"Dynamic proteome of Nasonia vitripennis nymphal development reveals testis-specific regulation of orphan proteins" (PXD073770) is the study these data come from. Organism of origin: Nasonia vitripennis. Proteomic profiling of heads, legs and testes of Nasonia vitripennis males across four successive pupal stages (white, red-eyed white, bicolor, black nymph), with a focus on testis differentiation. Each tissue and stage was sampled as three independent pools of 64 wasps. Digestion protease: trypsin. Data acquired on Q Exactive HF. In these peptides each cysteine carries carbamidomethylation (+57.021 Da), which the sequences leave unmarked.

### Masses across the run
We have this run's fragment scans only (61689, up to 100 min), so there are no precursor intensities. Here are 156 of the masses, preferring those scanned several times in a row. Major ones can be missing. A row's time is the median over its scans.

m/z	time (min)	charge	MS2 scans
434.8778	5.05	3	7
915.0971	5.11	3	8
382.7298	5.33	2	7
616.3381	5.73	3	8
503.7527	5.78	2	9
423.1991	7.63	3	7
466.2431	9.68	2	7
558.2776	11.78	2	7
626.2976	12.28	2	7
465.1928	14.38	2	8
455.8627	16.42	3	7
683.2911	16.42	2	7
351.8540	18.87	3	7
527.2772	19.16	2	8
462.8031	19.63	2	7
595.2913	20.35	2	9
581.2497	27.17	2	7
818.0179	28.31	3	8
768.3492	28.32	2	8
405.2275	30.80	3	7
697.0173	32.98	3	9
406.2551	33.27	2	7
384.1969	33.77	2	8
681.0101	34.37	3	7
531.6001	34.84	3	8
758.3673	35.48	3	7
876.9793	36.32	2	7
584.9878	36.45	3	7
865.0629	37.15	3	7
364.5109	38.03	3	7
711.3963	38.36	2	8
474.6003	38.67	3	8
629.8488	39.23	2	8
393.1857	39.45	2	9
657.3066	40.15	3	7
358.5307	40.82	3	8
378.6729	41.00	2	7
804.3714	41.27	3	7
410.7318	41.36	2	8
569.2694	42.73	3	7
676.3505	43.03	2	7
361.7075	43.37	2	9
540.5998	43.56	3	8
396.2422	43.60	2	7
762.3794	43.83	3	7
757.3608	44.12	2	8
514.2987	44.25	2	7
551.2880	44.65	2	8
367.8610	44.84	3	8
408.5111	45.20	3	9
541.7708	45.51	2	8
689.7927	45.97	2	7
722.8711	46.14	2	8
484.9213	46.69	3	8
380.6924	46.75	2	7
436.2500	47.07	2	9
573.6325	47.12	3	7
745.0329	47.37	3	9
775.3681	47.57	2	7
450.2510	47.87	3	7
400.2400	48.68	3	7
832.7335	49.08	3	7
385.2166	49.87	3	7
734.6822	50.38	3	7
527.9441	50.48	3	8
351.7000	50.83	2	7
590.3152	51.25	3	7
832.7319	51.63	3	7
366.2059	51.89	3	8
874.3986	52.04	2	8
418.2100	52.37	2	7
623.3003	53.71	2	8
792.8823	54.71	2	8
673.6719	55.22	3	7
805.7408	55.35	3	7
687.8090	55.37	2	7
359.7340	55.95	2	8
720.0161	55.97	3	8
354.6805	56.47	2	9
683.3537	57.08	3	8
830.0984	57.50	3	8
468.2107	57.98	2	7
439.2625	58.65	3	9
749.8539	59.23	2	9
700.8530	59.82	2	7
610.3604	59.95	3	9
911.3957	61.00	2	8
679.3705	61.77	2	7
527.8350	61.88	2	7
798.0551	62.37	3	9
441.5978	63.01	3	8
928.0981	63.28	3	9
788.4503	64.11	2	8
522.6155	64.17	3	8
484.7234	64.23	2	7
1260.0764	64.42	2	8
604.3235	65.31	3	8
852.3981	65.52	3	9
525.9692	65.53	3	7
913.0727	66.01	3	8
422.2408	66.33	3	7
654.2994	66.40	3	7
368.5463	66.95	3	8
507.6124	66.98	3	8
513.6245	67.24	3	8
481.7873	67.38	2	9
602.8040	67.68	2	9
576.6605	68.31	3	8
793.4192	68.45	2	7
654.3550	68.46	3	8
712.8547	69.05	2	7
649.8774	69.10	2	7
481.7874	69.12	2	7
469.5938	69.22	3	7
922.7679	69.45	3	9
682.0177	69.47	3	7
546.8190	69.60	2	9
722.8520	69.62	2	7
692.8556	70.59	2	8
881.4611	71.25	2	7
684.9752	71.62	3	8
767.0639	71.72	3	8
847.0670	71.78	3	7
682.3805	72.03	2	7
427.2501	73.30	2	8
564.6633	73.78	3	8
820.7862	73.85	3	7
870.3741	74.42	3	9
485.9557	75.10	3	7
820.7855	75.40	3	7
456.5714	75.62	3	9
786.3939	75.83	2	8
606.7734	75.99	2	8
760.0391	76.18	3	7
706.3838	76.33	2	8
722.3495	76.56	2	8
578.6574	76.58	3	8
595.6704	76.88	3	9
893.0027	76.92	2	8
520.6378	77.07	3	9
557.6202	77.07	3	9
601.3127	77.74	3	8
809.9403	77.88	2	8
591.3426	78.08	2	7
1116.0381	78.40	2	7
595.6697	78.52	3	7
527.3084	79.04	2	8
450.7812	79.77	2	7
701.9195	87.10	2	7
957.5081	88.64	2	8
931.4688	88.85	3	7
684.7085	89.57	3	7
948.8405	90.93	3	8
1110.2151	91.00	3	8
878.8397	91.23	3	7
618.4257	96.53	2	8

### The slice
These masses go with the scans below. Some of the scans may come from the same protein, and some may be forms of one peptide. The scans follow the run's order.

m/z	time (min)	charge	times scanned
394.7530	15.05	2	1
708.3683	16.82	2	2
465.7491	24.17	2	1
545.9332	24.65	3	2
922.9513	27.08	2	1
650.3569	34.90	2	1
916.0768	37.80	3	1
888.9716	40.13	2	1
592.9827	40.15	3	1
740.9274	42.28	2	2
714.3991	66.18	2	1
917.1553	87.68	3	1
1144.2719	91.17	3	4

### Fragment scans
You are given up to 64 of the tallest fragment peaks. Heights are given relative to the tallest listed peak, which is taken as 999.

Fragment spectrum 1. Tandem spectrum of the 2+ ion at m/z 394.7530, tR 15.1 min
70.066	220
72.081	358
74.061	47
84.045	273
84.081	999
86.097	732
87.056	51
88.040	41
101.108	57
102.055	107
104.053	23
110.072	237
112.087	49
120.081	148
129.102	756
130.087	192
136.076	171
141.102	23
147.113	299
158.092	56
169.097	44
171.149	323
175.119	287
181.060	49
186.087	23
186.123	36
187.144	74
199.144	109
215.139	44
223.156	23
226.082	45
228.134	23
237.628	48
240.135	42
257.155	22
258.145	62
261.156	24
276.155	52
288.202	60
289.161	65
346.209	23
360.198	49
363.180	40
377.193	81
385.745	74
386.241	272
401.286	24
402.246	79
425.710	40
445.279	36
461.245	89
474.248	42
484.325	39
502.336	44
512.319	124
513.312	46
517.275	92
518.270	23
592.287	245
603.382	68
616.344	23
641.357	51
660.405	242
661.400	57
Assignments: {"imm(K-NH3)": 84.081, "imm(L/I)": 86.097, "y1": 175.119, "precursor-NH3++": 386.241, "y6": 660.405, "precursor-H2O++": 385.745, "y5": 603.382, "y2": 288.202, "a1": 101.108, "y1-NH3": 158.092, "imm(R-NH3)": 112.087, "imm(T)": 74.061, "y4": 502.336, "b2-NH3": 169.097, "y4-H2O": 484.325, "b2": 186.123, "y3": 401.286}
Best hit: KGTTLLR, high, 99%
Source protein: Probable tRNA(His) guanylyltransferase (A0A7M7GAD0)

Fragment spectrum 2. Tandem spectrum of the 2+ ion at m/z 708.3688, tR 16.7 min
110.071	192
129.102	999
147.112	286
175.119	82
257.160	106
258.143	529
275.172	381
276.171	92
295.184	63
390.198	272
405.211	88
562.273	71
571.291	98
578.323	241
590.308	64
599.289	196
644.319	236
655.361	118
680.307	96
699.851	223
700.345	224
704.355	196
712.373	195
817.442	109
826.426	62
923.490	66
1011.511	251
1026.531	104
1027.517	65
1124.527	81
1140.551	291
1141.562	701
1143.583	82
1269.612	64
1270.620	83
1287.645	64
Assignments: {"y1-H2O": 129.102, "b10": 1141.562, "y2-NH3": 258.143, "y2": 275.172, "y10": 1140.551, "y1": 147.112, "y3": 390.198, "y9": 1011.511, "y11++": 644.319, "precursor-NH3++": 699.851, "b5": 599.289, "y6": 704.355, "b6": 712.373, "imm(H)": 110.071, "y7": 817.442, "y2-H2O": 257.160, "b9": 1026.531, "b10++": 571.291, "b2": 276.171, "b3": 405.211, "y11-NH3": 1270.620, "b10-NH3": 1124.527, "b10-H2O++": 562.273, "y5": 590.308, "b11": 1269.612, "y11": 1287.645, "b7": 826.426}
Best hit: KFEGHINTVDQK, high, 99%
Source protein: Lipid storage droplets surface-binding protein 1 (A0A7M7QJV7)

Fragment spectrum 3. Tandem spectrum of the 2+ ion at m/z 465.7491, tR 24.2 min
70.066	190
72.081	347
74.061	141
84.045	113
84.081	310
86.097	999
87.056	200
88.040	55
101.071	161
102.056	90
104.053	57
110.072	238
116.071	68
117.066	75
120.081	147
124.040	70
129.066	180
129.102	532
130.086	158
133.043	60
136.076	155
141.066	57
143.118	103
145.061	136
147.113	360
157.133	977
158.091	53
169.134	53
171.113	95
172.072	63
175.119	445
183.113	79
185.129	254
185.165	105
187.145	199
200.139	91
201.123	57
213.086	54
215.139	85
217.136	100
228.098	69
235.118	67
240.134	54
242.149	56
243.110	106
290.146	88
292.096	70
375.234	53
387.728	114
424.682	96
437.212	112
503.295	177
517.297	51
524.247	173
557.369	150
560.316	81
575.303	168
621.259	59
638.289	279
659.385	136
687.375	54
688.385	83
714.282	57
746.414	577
Assignments: {"imm(L/I)": 86.097, "y1-H2O": 129.102, "y1": 147.113, "imm(V)": 72.081, "imm(K-NH3)": 84.081, "imm(N)": 87.056, "b2": 129.066, "y5": 575.303, "a2": 101.071, "y1-NH3": 130.086, "imm(E-H2O)": 84.045, "b3": 243.110, "imm(E)": 102.056, "y6": 688.385}
Best hit: AGNLEEAVK, high, 99%
Source protein: Coiled-coil and C2 domain-containing protein 1-like (A0A7M7QQI0)
Further peaks fit a co-eluting peptide: AISGVQTVR, charge 2, m/z 465.77; its peaks: y1 175.119, b2 185.129, y3 375.234, y4 503.295, y6 659.385, y7 746.414

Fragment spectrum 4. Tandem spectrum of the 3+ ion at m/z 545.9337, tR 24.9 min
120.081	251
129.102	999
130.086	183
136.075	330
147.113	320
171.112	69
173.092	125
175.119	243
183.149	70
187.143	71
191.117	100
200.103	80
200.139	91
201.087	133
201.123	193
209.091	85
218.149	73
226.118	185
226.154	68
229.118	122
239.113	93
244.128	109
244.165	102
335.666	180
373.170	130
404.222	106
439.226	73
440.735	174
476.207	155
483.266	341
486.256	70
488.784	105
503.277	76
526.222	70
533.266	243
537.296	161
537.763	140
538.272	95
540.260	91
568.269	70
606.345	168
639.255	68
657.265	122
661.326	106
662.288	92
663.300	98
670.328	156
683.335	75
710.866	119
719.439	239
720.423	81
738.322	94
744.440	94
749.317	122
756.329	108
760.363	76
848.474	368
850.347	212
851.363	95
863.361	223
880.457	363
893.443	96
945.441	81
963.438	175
Assignments: {"y8": 880.457, "y1": 175.119, "y5": 533.266, "y6++": 335.666, "y8++": 440.735, "y6": 670.328, "b6": 657.265, "b7": 756.329, "y4": 404.222, "b7-H2O": 738.322, "b2": 239.113, "precursor-NH3+++": 540.260, "b5": 526.222, "b6-H2O": 639.255}
Best hit: HTETGMVPLHEAASR, high, 99%
Source protein: Tyrosine-protein kinase (100118048, A0A7M7GCI8)
Further peaks fit a co-eluting peptide: VENSWGEDR, charge 2, m/z 546.24; its peaks: b2 229.118, y4 476.207, y5 662.288, y6 749.317, y7 863.361

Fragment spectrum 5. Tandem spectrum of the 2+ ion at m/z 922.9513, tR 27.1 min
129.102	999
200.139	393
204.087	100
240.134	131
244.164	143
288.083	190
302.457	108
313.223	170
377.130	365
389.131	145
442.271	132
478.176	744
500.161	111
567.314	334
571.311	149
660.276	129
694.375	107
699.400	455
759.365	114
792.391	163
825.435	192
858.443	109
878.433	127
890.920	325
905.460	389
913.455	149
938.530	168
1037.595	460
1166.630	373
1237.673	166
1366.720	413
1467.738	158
Assignments: {"y12": 1366.720, "y10": 1166.630, "y11": 1237.673, "y13": 1467.738}
Best hit: FTETEAFKQSELSATR, medium, 65%
Source protein: Glucose-methanol-choline oxidoreductase N-terminal domain-containing protein (100115462, A0A7M7LL89), if the peptide is right
Further peaks fit a co-eluting peptide: AKIEEKPAAVEAETNGDA, charge 2, m/z 921.96; its peaks: b2 200.139, b3 313.223, b5 571.311, b6 699.400, b9 938.530, b10 1037.595

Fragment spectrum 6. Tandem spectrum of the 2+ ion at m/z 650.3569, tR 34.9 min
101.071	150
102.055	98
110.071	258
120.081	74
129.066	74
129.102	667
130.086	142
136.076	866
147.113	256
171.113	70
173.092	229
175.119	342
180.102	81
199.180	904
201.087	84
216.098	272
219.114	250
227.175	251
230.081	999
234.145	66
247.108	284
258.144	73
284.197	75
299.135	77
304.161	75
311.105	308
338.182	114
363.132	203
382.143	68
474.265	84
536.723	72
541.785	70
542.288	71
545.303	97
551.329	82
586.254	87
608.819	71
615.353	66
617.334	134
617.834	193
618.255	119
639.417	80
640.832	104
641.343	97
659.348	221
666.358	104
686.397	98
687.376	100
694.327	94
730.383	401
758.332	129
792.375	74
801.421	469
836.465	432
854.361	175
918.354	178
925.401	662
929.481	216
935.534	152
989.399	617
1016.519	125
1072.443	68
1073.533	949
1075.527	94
Assignments: {"y11": 1073.533, "a2": 199.180, "y8": 801.421, "y7": 730.383, "y1": 175.119, "b2": 227.175, "y6": 659.348, "y9": 929.481, "imm(Q)": 101.071, "y10": 1016.519, "imm(E)": 102.055, "y5": 545.303, "precursor-H2O++": 641.343, "y4": 474.265, "y2": 304.161, "b3": 284.197, "int IGS": 258.144}
Best hit: LIGSQAANAAVER, high, 99%
Source protein: Lipid storage droplets surface-binding protein 1 (A0A7M7QJV7)
Further peaks fit a co-eluting peptide: TNM[Oxidation]VGLDTFRK, charge 2, m/z 649.33; its peaks: y1 147.113, b2 216.098, b3 363.132, y4 551.329, y5 666.358, y7 836.465, y8 935.534

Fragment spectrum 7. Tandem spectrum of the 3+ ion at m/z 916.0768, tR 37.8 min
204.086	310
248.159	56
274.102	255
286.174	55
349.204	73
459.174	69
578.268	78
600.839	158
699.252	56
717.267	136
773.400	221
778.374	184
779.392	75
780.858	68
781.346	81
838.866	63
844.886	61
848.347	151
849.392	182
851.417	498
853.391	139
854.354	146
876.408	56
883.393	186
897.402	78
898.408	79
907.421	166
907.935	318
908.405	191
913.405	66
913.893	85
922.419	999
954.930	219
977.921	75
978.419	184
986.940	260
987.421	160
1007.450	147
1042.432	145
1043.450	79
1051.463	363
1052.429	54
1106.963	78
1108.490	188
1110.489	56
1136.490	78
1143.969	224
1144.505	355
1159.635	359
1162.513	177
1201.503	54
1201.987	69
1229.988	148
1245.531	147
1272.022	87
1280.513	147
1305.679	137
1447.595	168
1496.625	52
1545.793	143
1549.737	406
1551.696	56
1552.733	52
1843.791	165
Assignments: {"y17++": 922.419, "y19++": 1051.463, "y18++": 986.940, "int TGD": 274.102, "y10": 1108.490, "b9-H2O": 883.393, "y7": 778.374, "y18-NH3++": 978.419, "y13": 1447.595, "y17": 1843.791, "y9": 1007.450, "y19-H2O++": 1042.432, "y24-NH3++": 1272.022, "y17-NH3++": 913.893, "y5": 578.268, "y20-NH3++": 1106.963, "y18-H2O++": 977.921, "y3": 349.204, "y14++": 780.858, "y17-H2O++": 913.405, "y8-NH3": 876.408, "y2": 248.159, "b3": 286.174, "b11-NH3": 1052.429, "y22++": 1201.503}
Best hit: AITGDGQEEPADISDHTNDTVNDTTK via the M+2 peak, fairly high, 90%
Source protein: Coiled-coil and C2 domain-containing protein 1-like (A0A7M7QQI0)

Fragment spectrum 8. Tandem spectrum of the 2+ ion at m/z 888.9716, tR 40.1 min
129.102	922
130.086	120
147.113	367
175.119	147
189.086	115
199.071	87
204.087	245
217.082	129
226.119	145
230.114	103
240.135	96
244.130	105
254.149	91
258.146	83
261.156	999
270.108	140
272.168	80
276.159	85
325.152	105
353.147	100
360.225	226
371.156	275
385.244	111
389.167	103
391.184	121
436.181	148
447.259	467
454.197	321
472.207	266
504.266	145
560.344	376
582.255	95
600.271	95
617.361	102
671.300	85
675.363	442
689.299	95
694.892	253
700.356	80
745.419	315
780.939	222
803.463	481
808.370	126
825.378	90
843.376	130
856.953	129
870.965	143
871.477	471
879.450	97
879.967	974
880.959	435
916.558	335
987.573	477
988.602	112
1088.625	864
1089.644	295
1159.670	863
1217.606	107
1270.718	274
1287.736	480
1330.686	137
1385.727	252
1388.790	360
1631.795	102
Assignments: {"y2": 261.156, "precursor-H2O++": 879.967, "y1-H2O": 129.102, "y10": 1088.625, "y11": 1159.670, "y7": 803.463, "y12": 1287.736, "y9": 987.573, "y4": 447.259, "y6": 675.363, "y5": 560.344, "y1": 147.113, "y13": 1388.790, "y8": 916.558, "y14++": 745.419, "b4-H2O": 371.156, "y12-NH3": 1270.718, "b5-H2O": 472.207, "y13++": 694.892, "y3": 360.225, "y15++": 780.939, "b3-H2O": 270.108, "b13": 1330.686, "b9-H2O": 843.376, "b2": 217.082, "y1-NH3": 130.086, "a2": 189.086, "b12": 1217.606, "y2-NH3": 244.130, "int TQ": 230.114, "b4": 389.167, "b7": 689.299, "b6-H2O": 600.271, "b2-H2O": 199.071, "b7-H2O": 671.300, "b14-H2O++": 700.356}
Best hit: ESATTQATALKDISVNK, high, 99%
Source protein: Lipid storage droplets surface-binding protein 1 (A0A7M7QJV7)

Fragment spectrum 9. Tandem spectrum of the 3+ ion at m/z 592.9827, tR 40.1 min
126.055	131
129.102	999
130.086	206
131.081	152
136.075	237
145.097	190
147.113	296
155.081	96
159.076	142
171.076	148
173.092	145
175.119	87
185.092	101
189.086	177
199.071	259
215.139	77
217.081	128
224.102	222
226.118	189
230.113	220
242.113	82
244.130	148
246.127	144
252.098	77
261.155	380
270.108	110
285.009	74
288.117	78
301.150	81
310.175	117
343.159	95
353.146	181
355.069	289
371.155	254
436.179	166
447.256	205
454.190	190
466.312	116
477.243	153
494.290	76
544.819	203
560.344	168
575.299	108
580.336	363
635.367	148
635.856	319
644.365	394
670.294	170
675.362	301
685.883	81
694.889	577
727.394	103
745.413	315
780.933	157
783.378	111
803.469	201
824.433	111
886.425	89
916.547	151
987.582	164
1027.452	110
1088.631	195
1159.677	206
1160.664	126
The same neutral mass as scan 8, in a different charge state and at about the same time. Shared peaks include scan 8's y7, y8, y9, y10, y11, y13++, y14++ and y15++.
Assignments: {"y1-H2O": 129.102, "y13++": 694.889, "y12++": 644.365, "y2": 261.155, "y11++": 580.336, "y12-NH3++": 635.856, "y14++": 745.413, "y6": 675.362, "y1": 147.113, "b2-H2O": 199.071, "b4-H2O": 371.155, "int TQ": 230.113, "y1-NH3": 130.086, "y11": 1159.677, "y4": 447.256, "y10++": 544.819, "y7": 803.469, "y10": 1088.631, "int AT-CO": 145.097, "a2": 189.086, "y5": 560.344, "y9": 987.582, "y15++": 780.933, "y2++": 131.081, "y8": 916.547, "y12-H2O++": 635.367, "y2-NH3": 244.130, "int AT": 173.092, "int SA": 159.076, "b2": 217.081, "b3-H2O": 270.108, "int AT-H2O": 155.081, "int TQA": 301.150, "y13-H2O++": 685.883, "b3": 288.117, "y9++": 494.290}
Best hit: ESATTQATALKDISVNK, high, 99%
Source protein: Lipid storage droplets surface-binding protein 1 (A0A7M7QJV7)

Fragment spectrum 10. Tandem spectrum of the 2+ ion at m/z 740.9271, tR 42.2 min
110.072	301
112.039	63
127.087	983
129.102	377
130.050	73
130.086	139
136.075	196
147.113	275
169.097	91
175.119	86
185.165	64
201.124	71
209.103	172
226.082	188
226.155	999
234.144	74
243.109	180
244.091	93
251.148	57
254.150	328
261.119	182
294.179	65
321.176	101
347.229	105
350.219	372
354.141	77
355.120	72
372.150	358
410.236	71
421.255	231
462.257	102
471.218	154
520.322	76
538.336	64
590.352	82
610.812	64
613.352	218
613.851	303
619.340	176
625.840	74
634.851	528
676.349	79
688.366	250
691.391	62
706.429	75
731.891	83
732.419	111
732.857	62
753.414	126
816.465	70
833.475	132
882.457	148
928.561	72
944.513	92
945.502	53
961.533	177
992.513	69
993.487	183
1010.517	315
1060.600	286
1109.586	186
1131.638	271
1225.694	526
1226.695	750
Assignments: {"y12++": 634.851, "y1-H2O": 129.102, "b3": 350.219, "imm(H)": 110.072, "y10": 1060.600, "y1": 147.113, "y11": 1131.638, "b4": 421.255, "y9": 961.533, "y6": 619.340, "y1-NH3": 130.086, "y8": 833.475, "y7": 732.419, "y3": 321.176, "y9-NH3": 944.513, "b5": 520.322, "y2": 234.144, "y12-H2O++": 625.840, "a2": 185.165, "y13++": 691.391}
Best hit: VLHAVQTIGQLSSK, high, 99%
Source protein: Lipid storage droplets surface-binding protein 1 (A0A7M7QJV7)

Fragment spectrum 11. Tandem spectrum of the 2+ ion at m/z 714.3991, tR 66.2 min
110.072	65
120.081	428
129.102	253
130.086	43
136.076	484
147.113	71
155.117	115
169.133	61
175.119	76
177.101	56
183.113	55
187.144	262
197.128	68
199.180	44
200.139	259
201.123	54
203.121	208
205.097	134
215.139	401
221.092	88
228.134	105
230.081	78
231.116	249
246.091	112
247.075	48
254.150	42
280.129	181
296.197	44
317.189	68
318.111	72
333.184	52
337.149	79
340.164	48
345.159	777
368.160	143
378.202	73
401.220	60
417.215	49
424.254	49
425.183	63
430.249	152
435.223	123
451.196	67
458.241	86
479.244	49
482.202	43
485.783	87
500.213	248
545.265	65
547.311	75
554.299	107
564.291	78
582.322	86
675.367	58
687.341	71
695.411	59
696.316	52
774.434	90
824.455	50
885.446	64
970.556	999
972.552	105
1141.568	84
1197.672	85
Assignments: {"y9": 970.556, "b3": 345.159, "y1-H2O": 129.102, "b2": 231.116, "a2": 203.121, "a4": 430.249, "y7": 774.434, "y9++": 485.783, "int PVVQSA": 582.322, "b4": 458.241, "y5": 547.311, "y1": 147.113, "y6": 675.367, "int NIPV": 424.254, "int PVV": 296.197, "y1-NH3": 130.086}
Best hit: VMNIPVVQSAIEK, high, 99%
Source protein: Lipid storage droplets surface-binding protein 1 (A0A7M7QJV7)

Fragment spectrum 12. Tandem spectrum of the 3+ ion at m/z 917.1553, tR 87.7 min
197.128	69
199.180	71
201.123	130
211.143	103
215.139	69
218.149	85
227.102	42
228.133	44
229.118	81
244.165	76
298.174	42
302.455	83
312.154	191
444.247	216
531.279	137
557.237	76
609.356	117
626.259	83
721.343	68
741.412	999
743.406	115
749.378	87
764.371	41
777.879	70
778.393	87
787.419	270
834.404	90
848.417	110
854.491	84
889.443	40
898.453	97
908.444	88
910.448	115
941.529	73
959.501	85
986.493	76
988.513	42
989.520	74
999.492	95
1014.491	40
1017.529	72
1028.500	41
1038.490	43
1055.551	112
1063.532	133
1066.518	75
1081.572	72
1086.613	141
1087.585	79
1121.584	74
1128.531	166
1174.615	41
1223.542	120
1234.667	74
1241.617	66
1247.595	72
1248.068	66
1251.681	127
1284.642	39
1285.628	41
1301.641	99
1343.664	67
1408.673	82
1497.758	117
Assignments: {"y7": 741.412, "y4": 444.247, "int PVD": 312.154, "y5": 531.279, "y2-NH3": 201.123, "b13": 1251.681, "y14": 1497.758, "b6": 609.356, "y12": 1301.641, "y14++": 749.378, "y2": 218.149, "y8": 854.491, "int PVDMN": 557.237, "b13-NH3": 1234.667, "b12-NH3": 1121.584, "y9": 941.529, "b11": 1081.572, "int SIP": 298.174, "y23-H2O++": 1174.615}
Best hit: GIDPLLNASLSGLPVDMNSIPLSPEAK via the M+1 peak, fairly high, 85%
Source protein: Coiled-coil and C2 domain-containing protein 1-like (A0A7M7QQI0)

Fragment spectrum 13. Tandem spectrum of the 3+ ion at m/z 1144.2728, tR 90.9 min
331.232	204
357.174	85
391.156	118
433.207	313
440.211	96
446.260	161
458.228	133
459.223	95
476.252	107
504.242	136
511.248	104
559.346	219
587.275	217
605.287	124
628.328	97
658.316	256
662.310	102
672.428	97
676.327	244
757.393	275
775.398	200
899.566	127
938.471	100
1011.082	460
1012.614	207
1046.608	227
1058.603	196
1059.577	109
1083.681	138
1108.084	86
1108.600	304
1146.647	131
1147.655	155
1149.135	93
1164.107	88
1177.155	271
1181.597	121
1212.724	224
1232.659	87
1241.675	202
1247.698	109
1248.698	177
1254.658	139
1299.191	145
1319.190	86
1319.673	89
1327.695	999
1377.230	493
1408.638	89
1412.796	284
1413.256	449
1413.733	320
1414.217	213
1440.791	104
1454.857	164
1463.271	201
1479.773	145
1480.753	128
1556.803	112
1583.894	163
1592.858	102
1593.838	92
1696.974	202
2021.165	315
Assignments: no ion series assigned
Best hit: no confident match
Several fragments fit a peptide of similar m/z: FGLDATAVGDEGGFAPNILENKEALNLILDAIK, charge 3, m/z 1143.61; its peaks: y3 331.232, b4 433.207, y4 446.260, b5 504.242, y5 559.346, y6 672.428, b7 676.327, b8 775.398, y10 1083.681, y11 1212.724, b15 1408.638, y13 1454.857, y14 1583.894, y15 1696.974, y18 2021.165

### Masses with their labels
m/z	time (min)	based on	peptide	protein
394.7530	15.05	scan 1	KGTTLLR	Probable tRNA(His) guanylyltransferase (A0A7M7GAD0)
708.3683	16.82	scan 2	KFEGHINTVDQK	Lipid storage droplets surface-binding protein 1 (A0A7M7QJV7)
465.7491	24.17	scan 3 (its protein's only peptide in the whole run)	AGNLEEAVK	Coiled-coil and C2 domain-containing protein 1-like (A0A7M7QQI0) (rests on one peptide)
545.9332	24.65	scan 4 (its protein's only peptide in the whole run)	HTETGMVPLHEAASR	Tyrosine-protein kinase (A0A7M7GCI8) (rests on one peptide)
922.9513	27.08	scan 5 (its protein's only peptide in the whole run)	FTETEAFKQSELSATR (uncertain)	Glucose-methanol-choline oxidoreductase N-terminal domain-containing protein (A0A7M7LL89), if the peptide is right (rests on one peptide)
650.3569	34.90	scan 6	LIGSQAANAAVER	Lipid storage droplets surface-binding protein 1 (A0A7M7QJV7)
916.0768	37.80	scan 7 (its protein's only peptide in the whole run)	AITGDGQEEPADISDHTNDTVNDTTK via the M+2 peak	Coiled-coil and C2 domain-containing protein 1-like (A0A7M7QQI0) (rests on one peptide)
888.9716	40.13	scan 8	ESATTQATALKDISVNK	Lipid storage droplets surface-binding protein 1 (A0A7M7QJV7)
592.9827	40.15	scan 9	ESATTQATALKDISVNK	Lipid storage droplets surface-binding protein 1 (A0A7M7QJV7)
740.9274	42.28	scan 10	VLHAVQTIGQLSSK	Lipid storage droplets surface-binding protein 1 (A0A7M7QJV7)
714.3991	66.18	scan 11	VMNIPVVQSAIEK	Lipid storage droplets surface-binding protein 1 (A0A7M7QJV7)
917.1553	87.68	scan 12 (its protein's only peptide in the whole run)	GIDPLLNASLSGLPVDMNSIPLSPEAK via the M+1 peak	Coiled-coil and C2 domain-containing protein 1-like (A0A7M7QQI0) (rests on one peptide)
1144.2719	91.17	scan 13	not assigned	-

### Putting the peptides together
- Scans 2, 6, 8, 9, 10 and 11: 5 peptides of Lipid storage droplets surface-binding protein 1 (A0A7M7QJV7). These scans cover residues 132-144, 772-784, 827-838, 884-900 and 952-965 of its 1037 residues.
- Scans 3, 7 and 12: 3 peptides of Coiled-coil and C2 domain-containing protein 1-like (A0A7M7QQI0). These scans cover residues 110-135, 276-284 and 527-553 of its 833 residues.